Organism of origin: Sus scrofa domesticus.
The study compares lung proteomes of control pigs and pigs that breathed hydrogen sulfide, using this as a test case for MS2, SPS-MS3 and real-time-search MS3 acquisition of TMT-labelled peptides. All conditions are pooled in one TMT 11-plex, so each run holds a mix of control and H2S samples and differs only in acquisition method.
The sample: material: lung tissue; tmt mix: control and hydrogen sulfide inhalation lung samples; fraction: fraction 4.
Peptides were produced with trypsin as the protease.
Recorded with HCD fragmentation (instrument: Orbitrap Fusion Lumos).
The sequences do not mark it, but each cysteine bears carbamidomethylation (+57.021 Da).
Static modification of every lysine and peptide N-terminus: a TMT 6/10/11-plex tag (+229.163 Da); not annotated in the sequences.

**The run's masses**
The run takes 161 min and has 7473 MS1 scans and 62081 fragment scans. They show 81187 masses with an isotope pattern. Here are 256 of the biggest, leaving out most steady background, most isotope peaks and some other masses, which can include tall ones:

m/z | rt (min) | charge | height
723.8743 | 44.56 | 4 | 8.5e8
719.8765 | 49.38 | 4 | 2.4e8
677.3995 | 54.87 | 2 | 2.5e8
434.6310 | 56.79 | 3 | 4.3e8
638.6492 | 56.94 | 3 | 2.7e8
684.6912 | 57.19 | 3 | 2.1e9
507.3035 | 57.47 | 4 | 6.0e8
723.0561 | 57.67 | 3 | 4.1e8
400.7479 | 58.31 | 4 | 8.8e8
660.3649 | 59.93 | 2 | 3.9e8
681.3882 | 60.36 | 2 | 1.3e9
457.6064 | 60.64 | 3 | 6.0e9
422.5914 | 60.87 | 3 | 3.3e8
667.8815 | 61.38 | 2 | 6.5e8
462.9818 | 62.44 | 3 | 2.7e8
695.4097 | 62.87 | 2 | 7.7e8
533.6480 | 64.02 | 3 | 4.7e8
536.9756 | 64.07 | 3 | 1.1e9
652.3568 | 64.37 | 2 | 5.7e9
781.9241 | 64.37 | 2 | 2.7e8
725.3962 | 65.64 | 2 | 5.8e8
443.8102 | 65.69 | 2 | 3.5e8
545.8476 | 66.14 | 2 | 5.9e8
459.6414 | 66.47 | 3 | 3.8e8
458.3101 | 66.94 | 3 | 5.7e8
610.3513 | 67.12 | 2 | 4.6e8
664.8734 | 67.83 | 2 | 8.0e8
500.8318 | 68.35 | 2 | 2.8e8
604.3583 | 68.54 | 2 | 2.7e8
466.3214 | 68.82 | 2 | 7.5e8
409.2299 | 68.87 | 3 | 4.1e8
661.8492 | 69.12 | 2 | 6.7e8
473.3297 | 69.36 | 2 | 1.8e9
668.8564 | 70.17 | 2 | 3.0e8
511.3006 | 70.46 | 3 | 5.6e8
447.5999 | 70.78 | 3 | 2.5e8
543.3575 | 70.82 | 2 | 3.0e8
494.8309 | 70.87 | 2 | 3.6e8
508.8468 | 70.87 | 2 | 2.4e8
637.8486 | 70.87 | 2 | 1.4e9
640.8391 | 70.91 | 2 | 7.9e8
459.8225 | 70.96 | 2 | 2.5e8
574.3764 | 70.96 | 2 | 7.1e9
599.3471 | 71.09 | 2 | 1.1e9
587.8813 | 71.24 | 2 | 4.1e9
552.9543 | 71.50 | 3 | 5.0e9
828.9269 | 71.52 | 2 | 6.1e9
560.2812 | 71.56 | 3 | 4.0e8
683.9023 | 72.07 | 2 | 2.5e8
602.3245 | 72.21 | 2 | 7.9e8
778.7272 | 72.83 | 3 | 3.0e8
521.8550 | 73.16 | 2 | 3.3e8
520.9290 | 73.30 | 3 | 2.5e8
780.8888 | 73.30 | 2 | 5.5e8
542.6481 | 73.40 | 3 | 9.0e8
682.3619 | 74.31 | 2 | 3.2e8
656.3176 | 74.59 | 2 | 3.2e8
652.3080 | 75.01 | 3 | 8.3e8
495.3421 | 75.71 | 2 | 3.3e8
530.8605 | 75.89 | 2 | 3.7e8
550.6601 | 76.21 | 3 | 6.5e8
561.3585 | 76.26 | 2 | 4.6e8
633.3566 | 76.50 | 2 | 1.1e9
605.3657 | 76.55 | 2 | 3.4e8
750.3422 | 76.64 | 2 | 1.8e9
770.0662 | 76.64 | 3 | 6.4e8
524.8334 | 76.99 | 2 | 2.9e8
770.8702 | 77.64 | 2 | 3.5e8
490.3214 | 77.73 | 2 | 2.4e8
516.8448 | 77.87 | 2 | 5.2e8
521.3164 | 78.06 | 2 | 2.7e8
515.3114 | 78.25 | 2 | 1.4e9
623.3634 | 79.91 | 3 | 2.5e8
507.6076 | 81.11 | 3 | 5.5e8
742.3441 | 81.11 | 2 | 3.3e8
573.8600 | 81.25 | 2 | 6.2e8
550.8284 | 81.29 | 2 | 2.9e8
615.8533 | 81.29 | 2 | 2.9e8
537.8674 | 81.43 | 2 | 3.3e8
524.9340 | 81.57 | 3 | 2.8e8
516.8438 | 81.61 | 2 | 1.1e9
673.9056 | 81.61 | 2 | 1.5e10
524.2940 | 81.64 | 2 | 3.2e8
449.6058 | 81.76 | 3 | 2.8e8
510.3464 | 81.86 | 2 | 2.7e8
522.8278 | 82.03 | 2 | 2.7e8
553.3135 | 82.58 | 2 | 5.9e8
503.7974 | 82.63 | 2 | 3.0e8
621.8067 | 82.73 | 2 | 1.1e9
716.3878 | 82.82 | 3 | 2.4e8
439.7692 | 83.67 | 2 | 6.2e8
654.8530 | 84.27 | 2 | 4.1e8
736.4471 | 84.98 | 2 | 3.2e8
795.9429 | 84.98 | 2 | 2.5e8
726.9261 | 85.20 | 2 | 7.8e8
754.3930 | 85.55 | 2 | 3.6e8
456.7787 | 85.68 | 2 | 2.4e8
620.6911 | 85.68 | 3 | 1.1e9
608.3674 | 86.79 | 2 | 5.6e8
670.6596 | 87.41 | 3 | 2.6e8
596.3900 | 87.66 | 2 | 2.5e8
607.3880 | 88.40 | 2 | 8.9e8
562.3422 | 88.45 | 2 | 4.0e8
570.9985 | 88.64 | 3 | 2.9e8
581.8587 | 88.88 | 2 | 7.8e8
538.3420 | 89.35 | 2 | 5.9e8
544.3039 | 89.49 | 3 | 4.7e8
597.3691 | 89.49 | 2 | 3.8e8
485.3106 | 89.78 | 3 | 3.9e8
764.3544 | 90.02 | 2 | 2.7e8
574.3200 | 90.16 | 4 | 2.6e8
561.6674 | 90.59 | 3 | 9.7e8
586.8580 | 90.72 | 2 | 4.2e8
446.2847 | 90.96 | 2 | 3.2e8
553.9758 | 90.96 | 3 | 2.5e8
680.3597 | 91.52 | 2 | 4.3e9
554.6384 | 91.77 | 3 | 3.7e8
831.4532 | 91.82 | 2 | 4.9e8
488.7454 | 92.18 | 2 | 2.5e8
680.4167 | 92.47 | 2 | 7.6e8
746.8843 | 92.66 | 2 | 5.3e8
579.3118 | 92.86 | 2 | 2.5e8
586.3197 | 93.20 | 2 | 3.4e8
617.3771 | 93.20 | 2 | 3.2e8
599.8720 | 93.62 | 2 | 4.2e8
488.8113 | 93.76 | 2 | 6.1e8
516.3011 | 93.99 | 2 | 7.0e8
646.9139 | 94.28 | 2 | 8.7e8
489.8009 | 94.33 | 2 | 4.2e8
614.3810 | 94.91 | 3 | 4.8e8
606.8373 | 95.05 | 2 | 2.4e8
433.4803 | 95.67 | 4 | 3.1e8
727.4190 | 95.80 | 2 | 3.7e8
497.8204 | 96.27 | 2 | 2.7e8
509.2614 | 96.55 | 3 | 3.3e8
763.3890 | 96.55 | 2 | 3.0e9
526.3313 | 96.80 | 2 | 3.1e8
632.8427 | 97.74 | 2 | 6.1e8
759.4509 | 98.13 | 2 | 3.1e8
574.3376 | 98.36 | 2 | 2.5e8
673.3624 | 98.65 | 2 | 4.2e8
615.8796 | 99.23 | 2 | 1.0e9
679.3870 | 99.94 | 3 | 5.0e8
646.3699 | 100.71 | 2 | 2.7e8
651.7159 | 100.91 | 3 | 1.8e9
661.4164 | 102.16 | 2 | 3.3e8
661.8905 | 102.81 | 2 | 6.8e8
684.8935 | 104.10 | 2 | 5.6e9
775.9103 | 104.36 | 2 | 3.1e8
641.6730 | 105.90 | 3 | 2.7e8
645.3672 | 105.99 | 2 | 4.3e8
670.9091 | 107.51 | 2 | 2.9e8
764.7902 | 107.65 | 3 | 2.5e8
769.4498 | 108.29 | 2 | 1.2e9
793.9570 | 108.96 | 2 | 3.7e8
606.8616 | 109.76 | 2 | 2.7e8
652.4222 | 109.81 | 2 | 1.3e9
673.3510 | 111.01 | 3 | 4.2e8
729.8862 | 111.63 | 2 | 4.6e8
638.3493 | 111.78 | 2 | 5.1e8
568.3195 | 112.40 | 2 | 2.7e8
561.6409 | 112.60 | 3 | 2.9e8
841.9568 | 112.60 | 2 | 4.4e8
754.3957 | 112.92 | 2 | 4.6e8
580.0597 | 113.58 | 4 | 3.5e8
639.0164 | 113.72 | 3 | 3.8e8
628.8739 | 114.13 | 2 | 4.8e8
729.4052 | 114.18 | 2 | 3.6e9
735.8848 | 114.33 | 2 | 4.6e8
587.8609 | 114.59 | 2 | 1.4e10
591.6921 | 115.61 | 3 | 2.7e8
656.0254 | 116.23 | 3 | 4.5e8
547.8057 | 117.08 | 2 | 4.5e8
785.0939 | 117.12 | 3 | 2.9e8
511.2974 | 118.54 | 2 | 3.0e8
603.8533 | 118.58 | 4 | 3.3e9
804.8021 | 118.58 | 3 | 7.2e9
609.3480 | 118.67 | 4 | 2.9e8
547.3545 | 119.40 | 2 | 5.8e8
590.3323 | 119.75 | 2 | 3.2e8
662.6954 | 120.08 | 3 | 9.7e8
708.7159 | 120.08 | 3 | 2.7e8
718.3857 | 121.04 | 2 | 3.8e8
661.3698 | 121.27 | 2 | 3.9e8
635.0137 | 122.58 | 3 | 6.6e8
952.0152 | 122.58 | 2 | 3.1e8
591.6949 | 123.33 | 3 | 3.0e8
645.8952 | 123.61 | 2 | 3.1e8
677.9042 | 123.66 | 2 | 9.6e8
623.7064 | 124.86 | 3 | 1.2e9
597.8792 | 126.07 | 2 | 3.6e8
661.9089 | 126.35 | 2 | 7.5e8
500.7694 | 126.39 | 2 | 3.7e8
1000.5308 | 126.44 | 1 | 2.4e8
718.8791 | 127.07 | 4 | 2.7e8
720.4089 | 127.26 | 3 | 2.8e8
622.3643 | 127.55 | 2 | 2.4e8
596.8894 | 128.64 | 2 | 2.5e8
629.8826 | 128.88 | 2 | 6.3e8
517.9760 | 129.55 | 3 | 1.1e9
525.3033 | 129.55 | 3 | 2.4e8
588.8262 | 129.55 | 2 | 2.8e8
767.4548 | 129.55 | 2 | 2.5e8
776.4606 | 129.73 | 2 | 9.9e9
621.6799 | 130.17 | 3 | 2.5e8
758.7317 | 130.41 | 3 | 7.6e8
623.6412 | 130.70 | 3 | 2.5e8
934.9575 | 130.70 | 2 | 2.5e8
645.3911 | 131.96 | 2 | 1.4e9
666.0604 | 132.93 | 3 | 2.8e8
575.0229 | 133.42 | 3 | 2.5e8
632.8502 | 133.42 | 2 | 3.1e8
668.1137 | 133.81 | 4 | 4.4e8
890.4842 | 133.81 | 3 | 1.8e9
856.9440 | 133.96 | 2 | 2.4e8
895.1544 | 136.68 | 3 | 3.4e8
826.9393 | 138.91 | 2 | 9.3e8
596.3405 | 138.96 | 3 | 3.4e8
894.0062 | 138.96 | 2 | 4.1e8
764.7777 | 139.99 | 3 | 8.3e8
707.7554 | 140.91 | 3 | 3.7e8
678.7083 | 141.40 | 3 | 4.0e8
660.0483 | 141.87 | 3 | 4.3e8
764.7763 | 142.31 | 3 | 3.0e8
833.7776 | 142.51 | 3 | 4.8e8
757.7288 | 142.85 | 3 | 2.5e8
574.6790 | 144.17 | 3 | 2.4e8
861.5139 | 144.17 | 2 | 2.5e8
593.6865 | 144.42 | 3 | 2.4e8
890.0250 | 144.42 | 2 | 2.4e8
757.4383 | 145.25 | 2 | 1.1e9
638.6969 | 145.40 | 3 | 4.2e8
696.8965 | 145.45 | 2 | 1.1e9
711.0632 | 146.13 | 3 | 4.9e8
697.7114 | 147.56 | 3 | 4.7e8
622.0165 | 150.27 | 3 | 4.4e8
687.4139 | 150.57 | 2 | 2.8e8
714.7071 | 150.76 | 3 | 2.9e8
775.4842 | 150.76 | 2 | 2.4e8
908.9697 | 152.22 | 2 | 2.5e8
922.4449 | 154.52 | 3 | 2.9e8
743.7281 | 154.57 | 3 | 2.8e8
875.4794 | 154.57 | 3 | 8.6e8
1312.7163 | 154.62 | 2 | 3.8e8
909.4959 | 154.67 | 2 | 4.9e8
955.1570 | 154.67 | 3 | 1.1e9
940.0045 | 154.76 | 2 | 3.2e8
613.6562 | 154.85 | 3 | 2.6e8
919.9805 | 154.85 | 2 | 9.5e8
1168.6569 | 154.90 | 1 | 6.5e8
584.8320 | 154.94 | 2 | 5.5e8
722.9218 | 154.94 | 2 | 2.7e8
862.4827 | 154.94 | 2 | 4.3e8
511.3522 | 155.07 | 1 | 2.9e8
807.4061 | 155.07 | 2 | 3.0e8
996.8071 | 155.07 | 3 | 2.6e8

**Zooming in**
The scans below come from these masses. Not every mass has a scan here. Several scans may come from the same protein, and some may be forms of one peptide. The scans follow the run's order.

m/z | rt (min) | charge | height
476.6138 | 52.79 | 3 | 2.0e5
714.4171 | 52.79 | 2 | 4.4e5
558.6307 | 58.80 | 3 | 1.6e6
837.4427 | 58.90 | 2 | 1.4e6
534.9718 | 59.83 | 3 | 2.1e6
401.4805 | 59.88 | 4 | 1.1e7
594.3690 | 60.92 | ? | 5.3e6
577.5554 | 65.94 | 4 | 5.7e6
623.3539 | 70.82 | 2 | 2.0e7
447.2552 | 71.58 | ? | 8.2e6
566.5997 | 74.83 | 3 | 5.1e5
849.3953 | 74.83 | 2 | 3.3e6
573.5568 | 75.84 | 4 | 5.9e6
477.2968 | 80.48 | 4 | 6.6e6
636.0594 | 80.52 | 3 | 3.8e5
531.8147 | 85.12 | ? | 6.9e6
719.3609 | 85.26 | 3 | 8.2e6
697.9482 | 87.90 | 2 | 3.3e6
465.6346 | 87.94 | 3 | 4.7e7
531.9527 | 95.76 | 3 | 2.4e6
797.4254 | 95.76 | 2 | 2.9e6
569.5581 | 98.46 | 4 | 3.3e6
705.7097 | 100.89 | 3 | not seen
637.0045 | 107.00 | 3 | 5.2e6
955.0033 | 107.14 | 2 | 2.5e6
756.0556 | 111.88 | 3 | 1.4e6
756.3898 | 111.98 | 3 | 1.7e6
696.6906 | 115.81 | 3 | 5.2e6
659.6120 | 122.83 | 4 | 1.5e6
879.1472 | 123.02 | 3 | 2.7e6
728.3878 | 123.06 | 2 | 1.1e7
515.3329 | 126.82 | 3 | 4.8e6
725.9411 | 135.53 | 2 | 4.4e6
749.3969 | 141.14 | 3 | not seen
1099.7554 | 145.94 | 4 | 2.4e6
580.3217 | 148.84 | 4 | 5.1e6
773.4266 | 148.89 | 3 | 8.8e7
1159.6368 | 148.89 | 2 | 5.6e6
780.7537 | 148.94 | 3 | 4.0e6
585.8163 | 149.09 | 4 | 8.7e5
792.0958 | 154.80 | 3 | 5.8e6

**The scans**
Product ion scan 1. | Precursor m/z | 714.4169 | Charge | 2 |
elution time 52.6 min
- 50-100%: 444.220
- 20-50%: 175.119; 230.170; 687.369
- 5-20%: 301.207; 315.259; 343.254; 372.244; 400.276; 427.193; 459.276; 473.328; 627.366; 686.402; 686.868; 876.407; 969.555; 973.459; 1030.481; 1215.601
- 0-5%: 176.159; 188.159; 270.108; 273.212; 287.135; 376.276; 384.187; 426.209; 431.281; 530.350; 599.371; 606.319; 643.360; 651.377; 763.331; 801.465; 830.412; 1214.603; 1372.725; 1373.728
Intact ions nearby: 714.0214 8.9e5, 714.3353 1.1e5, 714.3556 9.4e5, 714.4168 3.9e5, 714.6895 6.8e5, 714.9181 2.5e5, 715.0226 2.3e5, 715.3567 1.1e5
Leading candidate: AASPASPSGPK [high, 99%]
Fragment assignments:
376.276 → y1
473.328 → y2
530.350 → y3
801.465 → y6
969.555 → y8
301.207 → b1
372.244 → b2
459.276 → b3
627.366 → b5
599.371 → y4-H2O
273.212 → a1
431.281 → a3
230.170 → intact tag

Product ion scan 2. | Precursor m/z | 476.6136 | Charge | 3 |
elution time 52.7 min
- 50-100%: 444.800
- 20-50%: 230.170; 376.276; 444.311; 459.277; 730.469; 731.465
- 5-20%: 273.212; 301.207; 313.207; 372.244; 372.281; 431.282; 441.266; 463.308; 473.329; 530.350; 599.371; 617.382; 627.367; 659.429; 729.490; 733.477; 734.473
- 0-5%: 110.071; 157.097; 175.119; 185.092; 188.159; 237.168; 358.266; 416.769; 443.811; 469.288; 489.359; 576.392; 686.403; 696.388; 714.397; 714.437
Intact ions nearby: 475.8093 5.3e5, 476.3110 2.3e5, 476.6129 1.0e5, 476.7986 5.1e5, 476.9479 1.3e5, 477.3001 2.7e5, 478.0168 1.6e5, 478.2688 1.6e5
The same neutral mass as scan 1, in a different charge state and at about the same time. Shared peaks include that scan's b1, b2, b3, b5, y1, y2 and y3.
Leading candidate: AASPASPSGPK [high, 99%]
Fragment assignments:
376.276 → y1
473.329 → y2
237.168 → y2^2
530.350 → y3
617.382 → y4
714.437 → y5
301.207 → b1
372.244 → b2
459.277 → b3
627.367 → b5
714.397 → b6
358.266 → y1-H2O
599.371 → y4-H2O
441.266 → b3-H2O
696.388 → b6-H2O
273.212 → a1
431.282 → a3
686.403 → a6
230.170 → intact tag

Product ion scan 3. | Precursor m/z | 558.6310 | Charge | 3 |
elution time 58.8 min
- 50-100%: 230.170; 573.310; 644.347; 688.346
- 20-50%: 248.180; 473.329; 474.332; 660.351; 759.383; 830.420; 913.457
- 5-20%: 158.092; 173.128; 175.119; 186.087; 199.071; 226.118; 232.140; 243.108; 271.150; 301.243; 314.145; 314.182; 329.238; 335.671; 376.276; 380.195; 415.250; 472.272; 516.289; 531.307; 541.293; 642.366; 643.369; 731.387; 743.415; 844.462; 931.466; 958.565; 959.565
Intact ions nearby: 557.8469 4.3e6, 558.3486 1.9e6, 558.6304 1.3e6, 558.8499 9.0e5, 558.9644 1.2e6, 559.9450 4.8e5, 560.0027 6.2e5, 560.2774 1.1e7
Leading candidate: GQGSEAATVAGGQVGR [high, 99%]
Fragment assignments:
175.119 → y1
232.140 → y2
516.289 → y5
573.310 → y6
644.347 → y7
743.415 → y8
844.462 → y9
415.250 → b2
472.272 → b3
688.346 → b5
759.383 → b6
830.420 → b7
931.466 → b8
158.092 → y1-NH3
314.182 → y3-NH3
541.293 → b4-H2O
913.457 → b8-H2O
660.351 → a5
731.387 → a6
186.087 → int. QG
243.108 → int. GGQ
314.145 → int. AGGQ
230.170 → intact tag

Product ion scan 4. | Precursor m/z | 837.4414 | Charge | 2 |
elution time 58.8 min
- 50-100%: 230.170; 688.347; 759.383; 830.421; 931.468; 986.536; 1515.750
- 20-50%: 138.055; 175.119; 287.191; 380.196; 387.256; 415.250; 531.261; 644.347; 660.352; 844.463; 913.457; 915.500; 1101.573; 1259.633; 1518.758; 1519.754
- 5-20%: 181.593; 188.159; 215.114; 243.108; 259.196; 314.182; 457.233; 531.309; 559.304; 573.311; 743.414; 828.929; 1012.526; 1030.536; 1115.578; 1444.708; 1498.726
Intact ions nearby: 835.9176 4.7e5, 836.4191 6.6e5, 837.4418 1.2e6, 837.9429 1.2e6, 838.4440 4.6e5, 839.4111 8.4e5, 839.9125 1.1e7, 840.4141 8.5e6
The same neutral mass as scan 3, in a different charge state and at about the same time. Shared peaks include scan 3's b6, b7, b8, y1, y6, y7, y8 and y9.
Leading candidate: GQGSEAATVAGGQVGR [high, 99%]
Fragment assignments:
175.119 → y1
573.311 → y6
644.347 → y7
743.414 → y8
844.463 → y9
915.500 → y10
986.536 → y11
1115.578 → y12
1259.633 → y14
287.191 → b1
415.250 → b2
559.304 → b4
688.347 → b5
759.383 → b6
830.421 → b7
931.468 → b8
1030.536 → b9
1101.573 → b10
215.114 → y2-NH3
314.182 → y3-NH3
913.457 → b8-H2O
1012.526 → b9-H2O
259.196 → a1
387.256 → a2
531.309 → a4
660.352 → a5
828.929 → p-NH3^2
243.108 → int. GGQ
230.170 → intact tag

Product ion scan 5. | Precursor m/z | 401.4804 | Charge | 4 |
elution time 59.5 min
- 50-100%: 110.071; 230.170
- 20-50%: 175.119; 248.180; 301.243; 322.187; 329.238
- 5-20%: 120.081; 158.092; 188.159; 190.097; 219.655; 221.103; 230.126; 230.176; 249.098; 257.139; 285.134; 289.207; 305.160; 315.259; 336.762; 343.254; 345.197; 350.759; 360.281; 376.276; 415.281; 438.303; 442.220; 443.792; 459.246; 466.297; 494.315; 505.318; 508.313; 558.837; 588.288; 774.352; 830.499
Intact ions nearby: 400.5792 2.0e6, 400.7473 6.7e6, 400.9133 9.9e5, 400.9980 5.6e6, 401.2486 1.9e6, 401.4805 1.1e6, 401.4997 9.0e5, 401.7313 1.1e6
Leading candidate: LKEGEEHFR [high, 99%]
Fragment assignments:
175.119 → y1
322.187 → y2
459.246 → y3
230.126 → y3^2
588.288 → y4
774.352 → y6
343.254 → b1
350.759 → b2^2
415.281 → b3^2
443.792 → b4^2
508.313 → b5^2
158.092 → y1-NH3
305.160 → y2-NH3
442.220 → y3-NH3
315.259 → a1
257.139 → int. HF-CO
285.134 → int. HF
110.071 → immonium H
120.081 → immonium F
230.170 → intact tag

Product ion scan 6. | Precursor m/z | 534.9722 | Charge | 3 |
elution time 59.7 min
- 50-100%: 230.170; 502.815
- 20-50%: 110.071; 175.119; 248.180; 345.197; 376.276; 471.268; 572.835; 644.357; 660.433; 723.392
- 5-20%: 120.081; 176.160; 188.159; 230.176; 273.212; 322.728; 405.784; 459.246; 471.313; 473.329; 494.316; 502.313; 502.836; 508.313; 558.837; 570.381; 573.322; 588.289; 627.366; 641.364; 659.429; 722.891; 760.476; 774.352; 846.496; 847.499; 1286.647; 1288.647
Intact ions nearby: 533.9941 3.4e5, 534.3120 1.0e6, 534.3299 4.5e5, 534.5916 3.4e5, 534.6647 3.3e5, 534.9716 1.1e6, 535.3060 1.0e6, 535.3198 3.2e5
Same neutral mass as scan 5, at another charge and at about the same time. Recurring here: that scan's b5^2, y1, y3, y4 and y6.
Leading candidate: LKEGEEHFR [high, 99%]
Fragment assignments:
175.119 → y1
459.246 → y3
588.289 → y4
774.352 → y6
508.313 → b5^2
572.835 → b6^2
641.364 → b7^2
110.071 → immonium H
120.081 → immonium F
230.170 → intact tag

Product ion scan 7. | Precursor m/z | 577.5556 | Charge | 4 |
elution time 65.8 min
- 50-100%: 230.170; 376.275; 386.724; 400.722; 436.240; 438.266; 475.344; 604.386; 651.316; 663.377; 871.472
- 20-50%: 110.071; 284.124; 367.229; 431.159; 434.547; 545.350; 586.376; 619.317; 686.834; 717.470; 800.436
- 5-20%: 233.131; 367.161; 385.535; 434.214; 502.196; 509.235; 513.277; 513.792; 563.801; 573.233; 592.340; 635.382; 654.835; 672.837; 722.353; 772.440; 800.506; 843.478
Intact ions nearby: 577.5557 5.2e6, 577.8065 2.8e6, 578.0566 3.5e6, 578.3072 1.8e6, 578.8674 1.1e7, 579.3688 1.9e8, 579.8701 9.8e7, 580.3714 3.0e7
Leading candidate: HAPGAHAPGEM(ox)AAM(ox)IEVK [high, 99%]
Fragment assignments:
376.275 → y1
475.344 → y2
604.386 → y3
717.470 → y4
367.229 → b1
438.266 → b2
592.340 → b4
663.377 → b5
800.436 → b6
400.722 → b6^2
871.472 → b7
436.240 → b7^2
513.277 → b9^2
385.535 → b10^3
651.316 → b11^2
434.547 → b11^3
686.834 → b12^2
722.353 → b13^2
586.376 → y3-H2O
800.506 → y5-CH4SO
635.382 → a5
772.440 → a6
843.478 → a7
284.124 → int. PGE
431.159 → int. PGEM(ox)
434.214 → int. PGAHA
502.196 → int. PGEM(ox)A
573.233 → int. PGEM(ox)AA
110.071 → immonium H
230.170 → intact tag

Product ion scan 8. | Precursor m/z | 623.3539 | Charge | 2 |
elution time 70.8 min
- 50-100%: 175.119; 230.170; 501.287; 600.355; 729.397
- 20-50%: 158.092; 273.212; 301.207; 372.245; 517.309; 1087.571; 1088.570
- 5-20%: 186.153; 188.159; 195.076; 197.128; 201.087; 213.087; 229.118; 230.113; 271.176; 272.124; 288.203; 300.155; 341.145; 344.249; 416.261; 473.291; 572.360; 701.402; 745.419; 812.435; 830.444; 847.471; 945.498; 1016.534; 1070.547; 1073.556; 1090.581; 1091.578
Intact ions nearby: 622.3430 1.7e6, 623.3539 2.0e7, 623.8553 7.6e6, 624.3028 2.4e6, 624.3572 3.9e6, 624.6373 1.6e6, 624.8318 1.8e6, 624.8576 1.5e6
Leading candidate: AAEVETQLR [high, 99%]
Fragment assignments:
175.119 → y1
288.203 → y2
416.261 → y3
517.309 → y4
745.419 → y6
945.498 → y8
301.207 → b1
372.245 → b2
501.287 → b3
600.355 → b4
729.397 → b5
830.444 → b6
158.092 → y1-NH3
271.176 → y2-NH3
812.435 → b6-H2O
273.212 → a1
344.249 → a2
473.291 → a3
572.360 → a4
701.402 → a5
201.087 → int. AE
229.118 → int. EV
230.113 → int. TQ
300.155 → int. AEV
230.170 → intact tag

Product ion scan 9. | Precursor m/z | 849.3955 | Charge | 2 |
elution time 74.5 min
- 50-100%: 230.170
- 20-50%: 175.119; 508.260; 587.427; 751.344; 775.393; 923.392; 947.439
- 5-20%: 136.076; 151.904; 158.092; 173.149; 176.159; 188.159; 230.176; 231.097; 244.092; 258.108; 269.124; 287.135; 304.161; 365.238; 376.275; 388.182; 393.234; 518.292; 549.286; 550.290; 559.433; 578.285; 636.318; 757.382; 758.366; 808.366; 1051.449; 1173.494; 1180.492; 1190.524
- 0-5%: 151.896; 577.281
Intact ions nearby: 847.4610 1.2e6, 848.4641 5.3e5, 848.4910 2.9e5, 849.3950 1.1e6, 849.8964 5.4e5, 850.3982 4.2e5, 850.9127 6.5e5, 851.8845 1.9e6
Leading candidate: YDQDGDQELTER [high, 99%]
Fragment assignments:
175.119 → y1
304.161 → y2
518.292 → y4
775.393 → y6
947.439 → y8
1190.524 → y10
393.234 → b1
508.260 → b2
636.318 → b3
751.344 → b4
808.366 → b5
923.392 → b6
1051.449 → b7
1180.492 → b8
158.092 → y1-NH3
287.135 → y2-NH3
388.182 → y3-NH3
757.382 → y6-H2O
758.366 → y6-NH3
1173.494 → y10-NH3
365.238 → a1
231.097 → int. TE
244.092 → int. DQ
258.108 → int. QE
136.076 → immonium Y
230.170 → intact tag

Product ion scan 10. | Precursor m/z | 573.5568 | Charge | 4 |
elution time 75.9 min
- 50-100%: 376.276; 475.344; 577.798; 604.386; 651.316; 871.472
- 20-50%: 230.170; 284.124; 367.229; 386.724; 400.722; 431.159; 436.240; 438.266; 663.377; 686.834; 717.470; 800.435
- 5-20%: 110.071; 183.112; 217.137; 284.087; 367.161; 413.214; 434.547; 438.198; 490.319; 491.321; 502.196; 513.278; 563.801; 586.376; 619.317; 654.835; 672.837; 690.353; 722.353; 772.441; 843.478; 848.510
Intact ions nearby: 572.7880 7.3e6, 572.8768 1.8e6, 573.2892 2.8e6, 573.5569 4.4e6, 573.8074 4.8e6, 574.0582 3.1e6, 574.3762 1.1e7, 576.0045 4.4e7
Against scan 7, this peptide measures about 16.00 Da lighter. Recurring here: scan 7's b11^2, b11^3, b12^2, b13^2, y1, y2, y3 and y4.
Leading candidate: HAPGAHAPGEM(ox)AAMIEVK [high, 99%]
Fragment assignments:
376.276 → y1
475.344 → y2
604.386 → y3
717.470 → y4
848.510 → y5
367.229 → b1
438.266 → b2
663.377 → b5
800.435 → b6
400.722 → b6^2
871.472 → b7
436.240 → b7^2
513.278 → b9^2
577.798 → b10^2
651.316 → b11^2
434.547 → b11^3
686.834 → b12^2
722.353 → b13^2
586.376 → y3-H2O
772.441 → a6
843.478 → a7
284.124 → int. PGE
431.159 → int. PGEM(ox)
502.196 → int. PGEM(ox)A
110.071 → immonium H
230.170 → intact tag

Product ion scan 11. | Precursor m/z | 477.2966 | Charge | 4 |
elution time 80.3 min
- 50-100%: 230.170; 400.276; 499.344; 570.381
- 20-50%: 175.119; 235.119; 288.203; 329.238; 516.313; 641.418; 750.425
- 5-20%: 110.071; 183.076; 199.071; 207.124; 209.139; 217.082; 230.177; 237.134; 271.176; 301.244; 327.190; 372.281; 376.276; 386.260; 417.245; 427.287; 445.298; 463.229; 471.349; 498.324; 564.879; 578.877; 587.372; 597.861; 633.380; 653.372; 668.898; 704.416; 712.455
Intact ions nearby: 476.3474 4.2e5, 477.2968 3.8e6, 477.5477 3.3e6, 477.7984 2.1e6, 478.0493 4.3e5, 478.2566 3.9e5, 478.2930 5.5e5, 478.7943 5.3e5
Leading candidate: VAVAAASKPHVEIR [high, 99%]
Fragment assignments:
175.119 → y1
288.203 → y2
417.245 → y3
516.313 → y4
653.372 → y5
327.190 → y5^2
750.425 → y6
597.861 → y8^2
633.380 → y9^2
668.898 → y10^2
704.416 → y11^2
329.238 → b1
400.276 → b2
499.344 → b3
570.381 → b4
641.418 → b5
712.455 → b6
578.877 → b8^2
271.176 → y2-NH3
301.244 → a1
372.281 → a2
471.349 → a3
207.124 → int. PH-CO
209.139 → int. HV-CO
235.119 → int. PH
237.134 → int. HV
427.287 → int. SK-H2O
445.298 → int. SK
463.229 → int. PHVE
587.372 → int. AASK
110.071 → immonium H
230.170 → intact tag

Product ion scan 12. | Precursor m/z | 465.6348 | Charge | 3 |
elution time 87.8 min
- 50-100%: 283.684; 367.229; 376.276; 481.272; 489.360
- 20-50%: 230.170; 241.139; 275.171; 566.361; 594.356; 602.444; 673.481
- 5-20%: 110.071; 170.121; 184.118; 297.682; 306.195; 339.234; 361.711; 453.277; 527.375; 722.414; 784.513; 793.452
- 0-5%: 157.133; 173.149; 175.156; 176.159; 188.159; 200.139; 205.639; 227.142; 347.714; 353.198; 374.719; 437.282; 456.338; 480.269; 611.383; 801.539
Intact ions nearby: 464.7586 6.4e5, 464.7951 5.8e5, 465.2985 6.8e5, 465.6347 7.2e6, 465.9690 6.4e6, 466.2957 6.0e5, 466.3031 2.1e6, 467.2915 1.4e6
Leading candidate: HNIQALLK [high, 99%]
Fragment assignments:
376.276 → y1
489.360 → y2
602.444 → y3
673.481 → y4
801.539 → y5
367.229 → b1
184.118 → b1^2
481.272 → b2
241.139 → b2^2
594.356 → b3
297.682 → b3^2
722.414 → b4
361.711 → b4^2
793.452 → b5
784.513 → y5-NH3
353.198 → b4-NH3^2
339.234 → a1
453.277 → a2
566.361 → a3
110.071 → immonium H
230.170 → intact tag

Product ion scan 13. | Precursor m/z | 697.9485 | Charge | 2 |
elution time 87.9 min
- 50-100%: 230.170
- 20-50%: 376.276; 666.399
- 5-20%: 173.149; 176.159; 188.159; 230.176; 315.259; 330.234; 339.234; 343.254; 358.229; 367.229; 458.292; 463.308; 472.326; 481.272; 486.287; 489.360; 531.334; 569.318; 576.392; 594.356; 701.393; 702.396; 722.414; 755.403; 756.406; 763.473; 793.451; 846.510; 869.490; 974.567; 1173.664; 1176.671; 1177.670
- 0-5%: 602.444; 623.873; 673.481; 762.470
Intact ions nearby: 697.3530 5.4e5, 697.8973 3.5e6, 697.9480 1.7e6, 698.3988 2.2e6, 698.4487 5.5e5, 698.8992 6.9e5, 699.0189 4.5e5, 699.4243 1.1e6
The same neutral mass as scan 12, at another charge and at about the same time. Recurring here: that scan's b2, b3, b4, b5, y1, y2, y3 and y4.
Leading candidate: HNIQALLK [high, 99%]
Fragment assignments:
376.276 → y1
489.360 → y2
602.444 → y3
673.481 → y4
367.229 → b1
481.272 → b2
594.356 → b3
722.414 → b4
793.451 → b5
339.234 → a1
230.170 → intact tag

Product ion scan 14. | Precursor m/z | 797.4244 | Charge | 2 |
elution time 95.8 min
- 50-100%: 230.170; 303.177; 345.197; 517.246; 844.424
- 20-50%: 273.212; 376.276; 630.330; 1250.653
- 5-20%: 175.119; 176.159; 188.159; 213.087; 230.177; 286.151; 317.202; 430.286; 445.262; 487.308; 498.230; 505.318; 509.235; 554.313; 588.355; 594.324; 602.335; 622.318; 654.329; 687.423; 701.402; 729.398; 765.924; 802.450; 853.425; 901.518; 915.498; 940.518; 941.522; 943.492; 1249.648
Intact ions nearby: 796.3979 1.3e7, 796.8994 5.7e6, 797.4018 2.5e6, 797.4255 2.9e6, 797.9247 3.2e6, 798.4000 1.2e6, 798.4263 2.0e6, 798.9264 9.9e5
Leading candidate: DPPDAQLLPDQR [fairly high, 90%]
Fragment assignments:
175.119 → y1
303.177 → y2
940.518 → y8
1249.648 → y11
345.197 → b1
654.329 → b4
853.425 → b6
286.151 → y2-NH3
498.230 → y4-NH3
317.202 → a1
509.235 → int. PPDAQ
622.318 → int. PPDAQL
230.170 → intact tag

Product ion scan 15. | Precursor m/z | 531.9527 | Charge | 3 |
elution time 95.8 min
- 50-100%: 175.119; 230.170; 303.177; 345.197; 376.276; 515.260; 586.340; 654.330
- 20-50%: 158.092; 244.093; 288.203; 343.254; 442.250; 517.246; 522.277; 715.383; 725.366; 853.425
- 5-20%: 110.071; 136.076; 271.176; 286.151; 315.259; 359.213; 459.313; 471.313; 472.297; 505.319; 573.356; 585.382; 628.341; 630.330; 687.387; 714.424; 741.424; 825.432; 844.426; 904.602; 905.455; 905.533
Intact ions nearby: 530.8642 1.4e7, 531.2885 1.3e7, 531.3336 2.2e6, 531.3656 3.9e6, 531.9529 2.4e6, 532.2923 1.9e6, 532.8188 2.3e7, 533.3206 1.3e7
The same neutral mass as scan 14, in a different charge state and at about the same time. Shared peaks include that scan's b1, b4, b6, y1 and y2.
Leading candidate: DPPDAQLLPDQR [high, 99%]
Fragment assignments:
175.119 → y1
303.177 → y2
515.260 → y4
628.341 → y5
741.424 → y6
345.197 → b1
442.250 → b2
654.330 → b4
725.366 → b5
853.425 → b6
158.092 → y1-NH3
286.151 → y2-NH3
825.432 → a6
244.093 → int. DQ
230.170 → intact tag

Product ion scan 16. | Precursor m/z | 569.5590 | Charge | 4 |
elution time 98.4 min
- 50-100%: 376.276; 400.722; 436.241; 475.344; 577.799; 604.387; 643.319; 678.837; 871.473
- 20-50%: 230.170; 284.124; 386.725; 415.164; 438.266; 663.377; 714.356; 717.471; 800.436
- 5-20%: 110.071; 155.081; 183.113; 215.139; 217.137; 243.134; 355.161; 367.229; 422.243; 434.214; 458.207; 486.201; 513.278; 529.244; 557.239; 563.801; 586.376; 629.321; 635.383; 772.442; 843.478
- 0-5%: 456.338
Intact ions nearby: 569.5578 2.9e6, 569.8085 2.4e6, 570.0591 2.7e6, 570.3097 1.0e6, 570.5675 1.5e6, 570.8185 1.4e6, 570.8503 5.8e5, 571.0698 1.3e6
Against scan 10, this peptide measures about 15.99 Da lighter. Recurring here: that scan's b7, b7^2, b9^2, b10^2, y1, y2, y3 and y4. Moved by the same mass, divided by the ion's charge: scan 10's b11^2 to 643.319, b12^2 to 678.837, b13^2 to 714.356.
Leading candidate: HAPGAHAPGEMAAMIEVK [high, 99%]
Fragment assignments:
376.276 → y1
475.344 → y2
604.387 → y3
717.471 → y4
367.229 → b1
438.266 → b2
663.377 → b5
800.436 → b6
400.722 → b6^2
871.473 → b7
436.241 → b7^2
513.278 → b9^2
577.799 → b10^2
643.319 → b11^2
678.837 → b12^2
714.356 → b13^2
586.376 → y3-H2O
635.383 → a5
772.442 → a6
843.478 → a7
155.081 → int. PG
215.139 → int. IE-CO
243.134 → int. IE
284.124 → int. PGE
355.161 → int. APGE
415.164 → int. PGEM
434.214 → int. PGAHA
486.201 → int. PGEMA
557.239 → int. PGEMAA
110.071 → immonium H
230.170 → intact tag

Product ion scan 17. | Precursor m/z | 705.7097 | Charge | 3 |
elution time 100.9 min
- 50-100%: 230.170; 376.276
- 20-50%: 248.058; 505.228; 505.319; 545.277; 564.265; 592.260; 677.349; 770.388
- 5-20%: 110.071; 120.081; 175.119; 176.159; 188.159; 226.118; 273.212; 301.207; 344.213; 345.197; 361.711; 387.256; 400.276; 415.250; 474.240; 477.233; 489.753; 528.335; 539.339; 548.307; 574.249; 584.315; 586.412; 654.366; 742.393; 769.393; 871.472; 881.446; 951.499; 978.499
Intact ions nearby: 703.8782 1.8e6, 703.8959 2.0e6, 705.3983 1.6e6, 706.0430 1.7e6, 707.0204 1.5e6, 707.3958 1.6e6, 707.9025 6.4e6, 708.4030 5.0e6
Leading candidate: DEAPQVLGPPPAEPAGPSR via the M+1 peak [fairly high, 90%]
Fragment assignments:
175.119 → y1
584.315 → y6
881.446 → y9
978.499 → y10
489.753 → y10^2
345.197 → b1
474.240 → b2
545.277 → b3
770.388 → b5
742.393 → a5
226.118 → int. PAG
230.170 → intact tag

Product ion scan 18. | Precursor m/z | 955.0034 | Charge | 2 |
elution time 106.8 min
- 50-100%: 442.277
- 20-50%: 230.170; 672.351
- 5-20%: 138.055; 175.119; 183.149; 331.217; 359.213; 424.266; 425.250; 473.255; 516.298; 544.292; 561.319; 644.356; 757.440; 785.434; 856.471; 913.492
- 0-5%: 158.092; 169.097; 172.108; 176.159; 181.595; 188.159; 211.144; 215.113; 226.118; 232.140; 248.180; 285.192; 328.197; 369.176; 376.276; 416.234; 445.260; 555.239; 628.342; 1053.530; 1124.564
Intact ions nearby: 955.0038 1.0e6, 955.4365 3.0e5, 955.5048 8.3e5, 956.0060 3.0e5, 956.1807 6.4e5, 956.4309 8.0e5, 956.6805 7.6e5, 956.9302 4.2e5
Leading candidate: EGGAQLAGPAAEADPLGR [high, 99%]
Fragment assignments:
175.119 → y1
232.140 → y2
442.277 → y4
628.342 → y6
1053.530 → y11
1124.564 → y12
359.213 → b1
416.234 → b2
473.255 → b3
544.292 → b4
672.351 → b5
785.434 → b6
856.471 → b7
913.492 → b8
158.092 → y1-NH3
215.113 → y2-NH3
328.197 → y3-NH3
424.266 → y4-H2O
425.250 → y4-NH3
331.217 → a1
445.260 → a3
516.298 → a4
644.356 → a5
757.440 → a6
169.097 → int. PA
183.149 → int. PL-CO
211.144 → int. PL
226.118 → int. AGP
369.176 → int. PAAE
555.239 → int. PAAEAD
230.170 → intact tag

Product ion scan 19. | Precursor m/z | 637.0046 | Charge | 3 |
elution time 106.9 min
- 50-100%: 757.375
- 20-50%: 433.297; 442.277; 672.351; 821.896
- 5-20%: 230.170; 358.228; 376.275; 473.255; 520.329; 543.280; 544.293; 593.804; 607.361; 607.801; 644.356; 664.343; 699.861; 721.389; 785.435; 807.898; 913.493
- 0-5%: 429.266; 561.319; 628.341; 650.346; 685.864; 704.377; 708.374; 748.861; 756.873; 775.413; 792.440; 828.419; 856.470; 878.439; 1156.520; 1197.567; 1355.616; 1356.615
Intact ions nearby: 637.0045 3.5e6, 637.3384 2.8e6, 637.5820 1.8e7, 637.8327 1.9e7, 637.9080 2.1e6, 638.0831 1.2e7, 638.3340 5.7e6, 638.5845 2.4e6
The same neutral mass as scan 18, in a different charge state and at about the same time. Recurring here: scan 18's b3, b4, b5, b6, b7, b8, y4 and y6.
Leading candidate: EGGAQLAGPAAEADPLGR [high, 99%]
Fragment assignments:
442.277 → y4
628.341 → y6
828.419 → y8
473.255 → b3
544.293 → b4
672.351 → b5
785.435 → b6
856.470 → b7
913.493 → b8
644.356 → a5
230.170 → intact tag

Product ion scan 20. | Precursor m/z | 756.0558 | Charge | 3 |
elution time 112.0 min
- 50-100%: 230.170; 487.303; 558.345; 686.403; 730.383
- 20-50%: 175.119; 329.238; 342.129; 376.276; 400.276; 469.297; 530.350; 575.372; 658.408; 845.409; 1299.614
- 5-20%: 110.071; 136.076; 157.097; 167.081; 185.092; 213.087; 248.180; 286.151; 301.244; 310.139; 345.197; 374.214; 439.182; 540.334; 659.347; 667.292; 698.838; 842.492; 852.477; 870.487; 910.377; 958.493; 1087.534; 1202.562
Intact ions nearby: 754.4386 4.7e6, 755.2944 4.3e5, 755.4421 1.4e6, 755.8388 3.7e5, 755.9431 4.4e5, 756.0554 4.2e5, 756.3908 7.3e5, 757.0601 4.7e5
Leading candidate: VASAQPSPPDELDAGDLAQR [high, 99%]
Fragment assignments:
175.119 → y1
374.214 → y3
659.347 → y6
730.383 → y7
845.409 → y8
958.493 → y9
1087.534 → y10
1202.562 → y11
1299.614 → y12
698.838 → y13^2
329.238 → b1
400.276 → b2
487.303 → b3
558.345 → b4
686.403 → b5
870.487 → b7
286.151 → y2-NH3
469.297 → b3-H2O
540.334 → b4-H2O
852.477 → b7-H2O
301.244 → a1
530.350 → a4
658.408 → a5
842.492 → a7
157.097 → int. PS-CO
167.081 → int. PS-H2O
185.092 → int. PS
213.087 → int. PD
310.139 → int. PPD
342.129 → int. PDE
439.182 → int. PPDE
667.292 → int. PPDELD
230.170 → intact tag

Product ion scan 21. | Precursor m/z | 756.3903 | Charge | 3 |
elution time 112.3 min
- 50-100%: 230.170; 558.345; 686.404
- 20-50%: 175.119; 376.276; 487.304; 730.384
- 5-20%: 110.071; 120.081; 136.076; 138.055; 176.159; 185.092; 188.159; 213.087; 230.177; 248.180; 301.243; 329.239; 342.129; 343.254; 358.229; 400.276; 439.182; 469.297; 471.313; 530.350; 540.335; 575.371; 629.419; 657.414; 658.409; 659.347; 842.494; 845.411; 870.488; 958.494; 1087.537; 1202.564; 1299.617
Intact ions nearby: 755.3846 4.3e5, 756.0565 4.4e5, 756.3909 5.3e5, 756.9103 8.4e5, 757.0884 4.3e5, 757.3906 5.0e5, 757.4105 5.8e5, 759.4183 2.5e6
Leading candidate: VASAQPSPPDELDAGDLAQR via the M+1 peak [high, 99%]
Fragment assignments:
175.119 → y1
659.347 → y6
730.384 → y7
845.411 → y8
958.494 → y9
1087.537 → y10
1202.564 → y11
1299.617 → y12
329.239 → b1
400.276 → b2
487.304 → b3
558.345 → b4
686.404 → b5
870.488 → b7
469.297 → b3-H2O
540.335 → b4-H2O
301.243 → a1
530.350 → a4
658.409 → a5
842.494 → a7
185.092 → int. PS
213.087 → int. PD
342.129 → int. PDE
439.182 → int. PPDE
230.170 → intact tag

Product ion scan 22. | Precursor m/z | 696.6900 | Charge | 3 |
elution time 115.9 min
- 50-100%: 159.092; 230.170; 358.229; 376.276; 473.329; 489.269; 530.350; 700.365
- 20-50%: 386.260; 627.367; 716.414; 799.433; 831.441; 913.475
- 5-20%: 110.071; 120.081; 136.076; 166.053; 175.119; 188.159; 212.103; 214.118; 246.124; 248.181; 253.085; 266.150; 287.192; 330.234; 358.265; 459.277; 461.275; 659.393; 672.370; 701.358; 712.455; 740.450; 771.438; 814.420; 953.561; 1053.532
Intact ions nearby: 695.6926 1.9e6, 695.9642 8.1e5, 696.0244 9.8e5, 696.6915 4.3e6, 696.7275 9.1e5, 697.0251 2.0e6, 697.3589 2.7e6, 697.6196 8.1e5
Leading candidate: QMPNVNASWDGEGPK [high, 99%]
Fragment assignments:
376.276 → y1
473.329 → y2
530.350 → y3
659.393 → y4
716.414 → y5
831.441 → y6
358.229 → b1
489.269 → b2
700.365 → b4
799.433 → b5
913.475 → b6
358.265 → y1-H2O
814.420 → y6-NH3
1053.532 → b8-H2O
330.234 → a1
461.275 → a2
672.370 → a4
771.438 → a5
212.103 → int. PN
214.118 → int. NV
159.092 → immonium W
230.170 → intact tag

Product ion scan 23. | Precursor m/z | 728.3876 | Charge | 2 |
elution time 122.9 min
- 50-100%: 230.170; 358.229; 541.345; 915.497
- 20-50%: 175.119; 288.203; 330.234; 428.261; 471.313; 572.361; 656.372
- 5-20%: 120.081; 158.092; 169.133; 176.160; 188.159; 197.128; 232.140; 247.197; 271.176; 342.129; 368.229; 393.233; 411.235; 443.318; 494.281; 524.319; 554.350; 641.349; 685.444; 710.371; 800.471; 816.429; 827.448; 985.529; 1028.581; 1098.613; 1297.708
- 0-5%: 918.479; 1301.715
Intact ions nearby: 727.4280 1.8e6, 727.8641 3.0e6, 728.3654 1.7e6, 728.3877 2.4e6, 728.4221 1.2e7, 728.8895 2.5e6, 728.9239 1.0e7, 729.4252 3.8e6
Leading candidate: YTFSVPEDIR [high, 99%]
Fragment assignments:
175.119 → y1
288.203 → y2
393.233 → b1
494.281 → b2
641.349 → b3
827.448 → b5
158.092 → y1-NH3
271.176 → y2-NH3
710.371 → b4-H2O
120.081 → immonium F
230.170 → intact tag

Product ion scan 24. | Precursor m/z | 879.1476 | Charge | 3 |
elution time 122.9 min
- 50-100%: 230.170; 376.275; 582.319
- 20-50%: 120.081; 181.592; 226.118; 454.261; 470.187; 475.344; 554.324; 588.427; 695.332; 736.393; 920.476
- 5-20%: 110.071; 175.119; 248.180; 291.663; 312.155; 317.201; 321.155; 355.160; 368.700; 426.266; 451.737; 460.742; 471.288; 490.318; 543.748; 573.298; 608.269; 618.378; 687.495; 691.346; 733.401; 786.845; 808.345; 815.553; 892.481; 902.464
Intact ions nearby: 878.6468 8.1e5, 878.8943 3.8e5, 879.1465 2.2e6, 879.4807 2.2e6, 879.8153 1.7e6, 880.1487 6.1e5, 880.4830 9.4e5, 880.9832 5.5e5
Leading candidate: SHQPGPSPQEDVANFQVLVK [high, 99%]
Fragment assignments:
376.275 → y1
475.344 → y2
588.427 → y3
687.495 → y4
815.553 → y5
317.201 → b1
454.261 → b2
582.319 → b3
291.663 → b3^2
736.393 → b5
368.700 → b5^2
920.476 → b7
460.742 → b7^2
573.298 → b9^2
695.332 → b11^2
902.464 → b7-H2O
451.737 → b7-H2O^2
426.266 → a2
554.324 → a3
892.481 → a7
226.118 → int. QP
355.160 → int. PQE
470.187 → int. PQED
110.071 → immonium H
120.081 → immonium F
230.170 → intact tag

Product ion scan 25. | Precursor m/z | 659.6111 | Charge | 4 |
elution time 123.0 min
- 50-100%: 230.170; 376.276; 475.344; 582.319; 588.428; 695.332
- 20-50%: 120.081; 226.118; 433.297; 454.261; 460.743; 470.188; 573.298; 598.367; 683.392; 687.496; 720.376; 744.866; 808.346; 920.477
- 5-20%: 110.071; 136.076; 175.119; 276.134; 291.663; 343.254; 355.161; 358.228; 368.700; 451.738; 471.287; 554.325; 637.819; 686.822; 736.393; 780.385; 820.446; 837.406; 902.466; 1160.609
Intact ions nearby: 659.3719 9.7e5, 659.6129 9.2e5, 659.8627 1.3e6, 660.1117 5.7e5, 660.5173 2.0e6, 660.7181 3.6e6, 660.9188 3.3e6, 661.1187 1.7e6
Same neutral mass as scan 24, in a different charge state and at about the same time. Shared peaks include that scan's b7, b7^2, b9^2, b11^2, y1, y2, y3 and y4.
Leading candidate: SHQPGPSPQEDVANFQVLVK [high, 99%]
Fragment assignments:
376.276 → y1
475.344 → y2
588.428 → y3
687.496 → y4
454.261 → b2
582.319 → b3
291.663 → b3^2
736.393 → b5
368.700 → b5^2
920.477 → b7
460.743 → b7^2
573.298 → b9^2
637.819 → b10^2
695.332 → b11^2
744.866 → b12^2
780.385 → b13^2
837.406 → b14^2
902.466 → b7-H2O
451.738 → b7-H2O^2
686.822 → b11-NH3^2
554.325 → a3
226.118 → int. QP
276.134 → int. FQ
355.161 → int. PQE
470.188 → int. PQED
110.071 → immonium H
120.081 → immonium F
230.170 → intact tag

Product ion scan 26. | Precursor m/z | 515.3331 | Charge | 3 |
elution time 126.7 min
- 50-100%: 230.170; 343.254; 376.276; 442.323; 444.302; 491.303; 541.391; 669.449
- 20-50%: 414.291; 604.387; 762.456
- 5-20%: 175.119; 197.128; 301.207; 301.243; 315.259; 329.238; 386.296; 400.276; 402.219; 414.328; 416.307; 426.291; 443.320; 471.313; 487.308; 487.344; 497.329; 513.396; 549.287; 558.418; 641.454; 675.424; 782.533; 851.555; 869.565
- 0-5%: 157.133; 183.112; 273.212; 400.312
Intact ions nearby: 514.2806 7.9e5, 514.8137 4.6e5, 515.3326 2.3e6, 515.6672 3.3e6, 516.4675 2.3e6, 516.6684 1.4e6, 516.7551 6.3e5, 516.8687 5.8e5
Leading candidate: LVVQISAIDK [high, 99%]
Fragment assignments:
376.276 → y1
491.303 → y2
604.387 → y3
675.424 → y4
762.456 → y5
343.254 → b1
442.323 → b2
541.391 → b3
669.449 → b4
782.533 → b5
869.565 → b6
851.555 → b6-H2O
315.259 → a1
414.328 → a2
513.396 → a3
641.454 → a4
230.170 → intact tag

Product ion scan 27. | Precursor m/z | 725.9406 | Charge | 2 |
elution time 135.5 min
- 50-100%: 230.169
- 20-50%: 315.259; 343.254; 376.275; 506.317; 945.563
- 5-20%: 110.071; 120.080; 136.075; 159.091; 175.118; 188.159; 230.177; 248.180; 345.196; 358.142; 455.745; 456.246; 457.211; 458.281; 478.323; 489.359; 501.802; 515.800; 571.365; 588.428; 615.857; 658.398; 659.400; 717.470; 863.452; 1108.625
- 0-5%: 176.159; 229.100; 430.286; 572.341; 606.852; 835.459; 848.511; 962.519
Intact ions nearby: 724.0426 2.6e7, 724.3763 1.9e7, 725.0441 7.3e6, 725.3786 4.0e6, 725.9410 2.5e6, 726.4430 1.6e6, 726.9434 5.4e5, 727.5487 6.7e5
Leading candidate: INYGGEVLK [very low, 30%] or IYNGGEVLK [very low, 25%]
The order of two neighbouring residues is in doubt.
Fragment assignments, assuming the first:
376.275 → y1
489.359 → y2
588.428 → y3
717.470 → y4
1108.625 → y8
343.254 → b1
863.452 → b6
962.519 → b7
315.259 → a1
136.075 → immonium Y
230.169 → intact tag

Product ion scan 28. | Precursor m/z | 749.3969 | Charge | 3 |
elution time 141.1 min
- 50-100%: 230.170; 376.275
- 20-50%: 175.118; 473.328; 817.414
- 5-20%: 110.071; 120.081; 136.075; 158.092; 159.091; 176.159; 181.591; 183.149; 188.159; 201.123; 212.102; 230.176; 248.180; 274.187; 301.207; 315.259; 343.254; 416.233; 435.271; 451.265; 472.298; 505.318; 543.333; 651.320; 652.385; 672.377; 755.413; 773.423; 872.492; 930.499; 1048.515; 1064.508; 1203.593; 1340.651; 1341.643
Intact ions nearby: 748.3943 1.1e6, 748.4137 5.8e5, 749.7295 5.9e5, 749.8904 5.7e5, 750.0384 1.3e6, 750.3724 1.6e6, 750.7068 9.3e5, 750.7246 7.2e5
Leading candidate: IEAETVESDILGAQGTEVR [high, 99%]
Fragment assignments:
175.118 → y1
274.187 → y2
817.414 → y8
930.499 → y9
343.254 → b1
472.298 → b2
543.333 → b3
672.377 → b4
773.423 → b5
872.492 → b6
1203.593 → b9
158.092 → y1-NH3
755.413 → b5-H2O
315.259 → a1
230.170 → intact tag

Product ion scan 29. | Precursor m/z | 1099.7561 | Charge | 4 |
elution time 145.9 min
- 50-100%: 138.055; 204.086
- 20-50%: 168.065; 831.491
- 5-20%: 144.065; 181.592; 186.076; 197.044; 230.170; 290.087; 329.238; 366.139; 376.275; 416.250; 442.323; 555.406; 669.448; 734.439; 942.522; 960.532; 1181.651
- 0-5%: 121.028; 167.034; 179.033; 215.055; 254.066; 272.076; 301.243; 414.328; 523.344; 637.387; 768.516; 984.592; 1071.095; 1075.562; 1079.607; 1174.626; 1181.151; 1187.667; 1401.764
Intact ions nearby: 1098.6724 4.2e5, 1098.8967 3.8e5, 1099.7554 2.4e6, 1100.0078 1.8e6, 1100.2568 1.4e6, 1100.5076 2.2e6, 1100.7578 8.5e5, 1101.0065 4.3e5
Leading candidate: VIINVTDVDEPPNFK carrying about 2238 Da of N-glycan of unsettled composition [fairly high, 90%]
Fragment assignments:
376.275 → y1
523.344 → y2
637.387 → y3
734.439 → y4
831.491 → y5
416.250 → y5^2
960.532 → y6
1075.562 → y7
1174.626 → y8
329.238 → b1
442.323 → b2
555.406 → b3
669.448 → b4
768.516 → b5
984.592 → b7
942.522 → y6-H2O
1181.651 → b9-NH3
301.243 → a1
414.328 → a2
138.055 → HexNAc fragment
144.065 → HexNAc fragment
168.065 → HexNAc-2H2O
186.076 → HexNAc-H2O
204.086 → HexNAc
366.139 → HexHexNAc
1079.607 → Y0^2
1181.151 → Y1^2
230.170 → intact tag

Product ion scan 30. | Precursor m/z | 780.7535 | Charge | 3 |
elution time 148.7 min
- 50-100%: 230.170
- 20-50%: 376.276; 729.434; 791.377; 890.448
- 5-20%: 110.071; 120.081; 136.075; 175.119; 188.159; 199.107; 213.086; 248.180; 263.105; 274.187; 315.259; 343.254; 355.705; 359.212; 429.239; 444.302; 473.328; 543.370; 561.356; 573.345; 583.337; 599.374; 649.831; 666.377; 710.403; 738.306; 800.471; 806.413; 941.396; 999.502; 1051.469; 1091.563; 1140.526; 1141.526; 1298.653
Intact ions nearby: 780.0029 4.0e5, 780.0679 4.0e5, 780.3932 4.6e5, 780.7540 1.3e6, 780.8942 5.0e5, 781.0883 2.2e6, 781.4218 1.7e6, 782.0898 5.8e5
Leading candidate: LTVADALEPVQFEDGQK with a sodium ion in place of a proton (+21.982 Da); the site is not settled [fairly high, 90%]
Fragment assignments:
376.276 → y1
561.356 → y3
1298.653 → y9
649.831 → y9^2
806.413 → y12^2
999.502 → y16^2
343.254 → b1
444.302 → b2
543.370 → b3
729.434 → b5
800.471 → b6
890.448 → y14-H2O^2
315.259 → a1
738.306 → int. PVQFE(na)D
120.081 → immonium F
230.170 → intact tag

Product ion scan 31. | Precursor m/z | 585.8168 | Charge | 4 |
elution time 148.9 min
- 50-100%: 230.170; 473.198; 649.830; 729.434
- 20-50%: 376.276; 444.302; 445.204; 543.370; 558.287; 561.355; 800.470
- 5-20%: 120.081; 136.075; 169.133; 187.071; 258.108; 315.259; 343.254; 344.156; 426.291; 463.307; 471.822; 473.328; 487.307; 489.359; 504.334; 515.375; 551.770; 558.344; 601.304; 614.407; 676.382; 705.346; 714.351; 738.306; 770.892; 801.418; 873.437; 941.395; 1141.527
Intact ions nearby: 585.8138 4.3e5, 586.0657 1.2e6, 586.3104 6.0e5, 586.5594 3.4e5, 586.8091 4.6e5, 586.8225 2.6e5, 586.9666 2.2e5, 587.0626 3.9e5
Same neutral mass as scan 30, at another charge and at about the same time. Shared peaks include scan 30's b1, b2, b3, b5, b6, y1, y3 and y9^2.
Leading candidate: LTVADALEPVQFEDGQK with a sodium ion in place of a proton (+21.982 Da) (unlocalised) [fairly high, 90%]
Fragment assignments:
376.276 → y1
504.334 → y2
561.355 → y3
676.382 → y4
551.770 → y7^2
601.304 → y8^2
649.830 → y9^2
714.351 → y10^2
770.892 → y11^2
343.254 → b1
444.302 → b2
543.370 → b3
614.407 → b4
729.434 → b5
800.470 → b6
487.307 → y2-NH3
705.346 → y10-H2O^2
426.291 → b2-H2O
315.259 → a1
515.375 → a3
187.071 → int. AD
258.108 → int. ADA
738.306 → int. PVQFE(na)D
120.081 → immonium F
230.170 → intact tag

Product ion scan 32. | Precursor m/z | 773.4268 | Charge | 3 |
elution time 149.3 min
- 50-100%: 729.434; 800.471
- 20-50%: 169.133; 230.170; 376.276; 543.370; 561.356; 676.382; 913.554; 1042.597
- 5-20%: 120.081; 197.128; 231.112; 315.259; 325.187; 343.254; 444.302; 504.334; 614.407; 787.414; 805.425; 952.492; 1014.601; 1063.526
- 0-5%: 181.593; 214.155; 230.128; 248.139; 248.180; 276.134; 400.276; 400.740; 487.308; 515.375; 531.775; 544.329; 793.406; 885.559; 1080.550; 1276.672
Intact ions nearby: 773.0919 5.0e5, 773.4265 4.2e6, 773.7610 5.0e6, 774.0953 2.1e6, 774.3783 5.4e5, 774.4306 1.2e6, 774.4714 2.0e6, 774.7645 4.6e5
Relative to scan 31, this peptide measures about 21.98 Da lighter. Shared peaks include scan 31's b3, b4, b5, b6, y1, y2, y3 and y4.
Leading candidate: LTVADALEPVQFEDGQK [high, 99%]
Fragment assignments:
376.276 → y1
504.334 → y2
561.356 → y3
676.382 → y4
805.425 → y5
952.492 → y6
1080.550 → y7
1276.672 → y9
343.254 → b1
444.302 → b2
543.370 → b3
614.407 → b4
729.434 → b5
800.471 → b6
913.554 → b7
1042.597 → b8
487.308 → y2-NH3
544.329 → y3-NH3
787.414 → y5-H2O
1063.526 → y7-NH3
531.775 → y7-H2O^2
315.259 → a1
515.375 → a3
885.559 → a7
1014.601 → a8
169.133 → int. PV-CO
197.128 → int. PV
248.139 → int. QF-CO
276.134 → int. QF
325.187 → int. PVQ
120.081 → immonium F
230.170 → intact tag

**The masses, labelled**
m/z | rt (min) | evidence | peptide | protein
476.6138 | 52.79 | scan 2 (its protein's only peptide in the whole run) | AASPASPSGPK | SH2 domain-containing protein 3C (A0A4X1U2L1) (rests on one peptide)
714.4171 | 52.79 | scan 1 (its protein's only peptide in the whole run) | AASPASPSGPK | SH2 domain-containing protein 3C (A0A4X1U2L1) (rests on one peptide)
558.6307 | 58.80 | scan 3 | GQGSEAATVAGGQVGR | EH domain-binding protein 1-like protein 1 isoform 1 (A0A480HZX0)
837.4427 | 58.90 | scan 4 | GQGSEAATVAGGQVGR | EH domain-binding protein 1-like protein 1 isoform 1 (A0A480HZX0)
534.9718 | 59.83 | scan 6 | LKEGEEHFR | CDH5
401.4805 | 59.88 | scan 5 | LKEGEEHFR | CDH5
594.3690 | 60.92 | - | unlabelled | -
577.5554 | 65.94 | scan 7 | HAPGAHAPGEM(ox)AAM(ox)IEVK | CDH5
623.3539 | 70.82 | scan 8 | AAEVETQLR | EH domain-binding protein 1-like protein 1 isoform 1 (A0A480HZX0)
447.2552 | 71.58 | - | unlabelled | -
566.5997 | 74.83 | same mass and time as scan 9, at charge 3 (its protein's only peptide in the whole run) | YDQDGDQELTER | PKD2 (rests on one peptide)
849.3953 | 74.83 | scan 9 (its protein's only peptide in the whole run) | YDQDGDQELTER | PKD2 (rests on one peptide)
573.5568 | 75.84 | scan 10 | HAPGAHAPGEM(ox)AAMIEVK | CDH5
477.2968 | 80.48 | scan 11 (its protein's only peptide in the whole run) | VAVAAASKPHVEIR | Cellular retinoic acid-binding protein 1 (A0A480NQ58) (rests on one peptide)
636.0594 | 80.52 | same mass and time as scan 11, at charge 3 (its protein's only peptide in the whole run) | VAVAAASKPHVEIR | Cellular retinoic acid-binding protein 1 (A0A480NQ58) (rests on one peptide)
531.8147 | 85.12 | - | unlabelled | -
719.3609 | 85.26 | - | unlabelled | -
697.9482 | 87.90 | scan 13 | HNIQALLK | PRKAR1A
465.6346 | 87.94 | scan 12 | HNIQALLK | PRKAR1A
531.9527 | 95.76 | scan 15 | DPPDAQLLPDQR | SLC15A3
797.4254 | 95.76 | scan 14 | DPPDAQLLPDQR | SLC15A3
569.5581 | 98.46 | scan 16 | HAPGAHAPGEMAAMIEVK | CDH5
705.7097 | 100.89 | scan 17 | DEAPQVLGPPPAEPAGPSR via the M+1 peak | EH domain-binding protein 1-like protein 1 isoform 1 (A0A480HZX0)
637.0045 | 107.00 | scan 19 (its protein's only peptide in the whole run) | EGGAQLAGPAAEADPLGR | RNF114 (rests on one peptide)
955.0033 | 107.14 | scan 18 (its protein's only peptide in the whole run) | EGGAQLAGPAAEADPLGR | RNF114 (rests on one peptide)
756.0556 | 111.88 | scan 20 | VASAQPSPPDELDAGDLAQR | EH domain-binding protein 1-like protein 1 isoform 1 (A0A480HZX0)
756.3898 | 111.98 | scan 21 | VASAQPSPPDELDAGDLAQR via the M+1 peak | EH domain-binding protein 1-like protein 1 isoform 1 (A0A480HZX0)
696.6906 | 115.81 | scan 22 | QMPNVNASWDGEGPK | Dihydrolipoamide acetyltransferase component of pyruvate dehydrogenase complex (A0A8D1H897)
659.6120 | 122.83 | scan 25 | SHQPGPSPQEDVANFQVLVK | SLC15A3
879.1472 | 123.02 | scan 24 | SHQPGPSPQEDVANFQVLVK | SLC15A3
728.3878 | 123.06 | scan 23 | YTFSVPEDIR | CDH5
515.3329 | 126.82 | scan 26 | LVVQISAIDK | CDH5
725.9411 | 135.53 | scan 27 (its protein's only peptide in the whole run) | INYGGEVLK (only a guess) | SEC14L4, if the peptide is right (rests on one peptide)
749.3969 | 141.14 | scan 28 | IEAETVESDILGAQGTEVR | EH domain-binding protein 1-like protein 1 isoform 1 (A0A480HZX0)
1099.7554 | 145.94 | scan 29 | VIINVTDVDEPPNFK, glycosylated (about 2238 Da of glycan, composition uncertain) | CDH5
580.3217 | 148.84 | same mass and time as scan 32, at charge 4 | LTVADALEPVQFEDGQK | PRKAR1A
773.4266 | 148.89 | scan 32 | LTVADALEPVQFEDGQK | PRKAR1A
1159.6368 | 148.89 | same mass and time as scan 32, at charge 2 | LTVADALEPVQFEDGQK | PRKAR1A
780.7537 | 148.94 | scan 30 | LTVADALEPVQFEDGQK + a sodium ion in place of a proton (+21.982 Da) (site open) | PRKAR1A
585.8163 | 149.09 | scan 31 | LTVADALEPVQFEDGQK + a sodium ion in place of a proton (+21.982 Da) (site open) | PRKAR1A
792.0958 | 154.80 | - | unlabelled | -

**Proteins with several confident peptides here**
- Scans 3, 4, 8, 17, 20, 21 and 28: 5 peptides of EH domain-binding protein 1-like protein 1 isoform 1 (A0A480HZX0). These scans cover residues 261-276, 472-490, 662-680, 1185-1204 and 1413-1421 of its 1555 residues.
- Scans 5, 6, 7, 10, 16, 23, 26 and 29: 5 peptides of Cadherin-5 (CDH5, O02840). These scans cover residues 190-198, 260-269, 357-371, 494-503 and 693-710 of its 782 residues.
- Scans 12, 13, 30, 31 and 32: 2 peptides of cAMP-dependent protein kinase type I-alpha regulatory subunit (PRKAR1A, P07802). These scans cover residues 24-31 and 264-280 of its 380 residues.
- Scans 14, 15, 24 and 25: 2 peptides of Solute carrier family 15 member 3 (SLC15A3, A0A480MV35). These scans cover residues 283-314 of its 573 residues.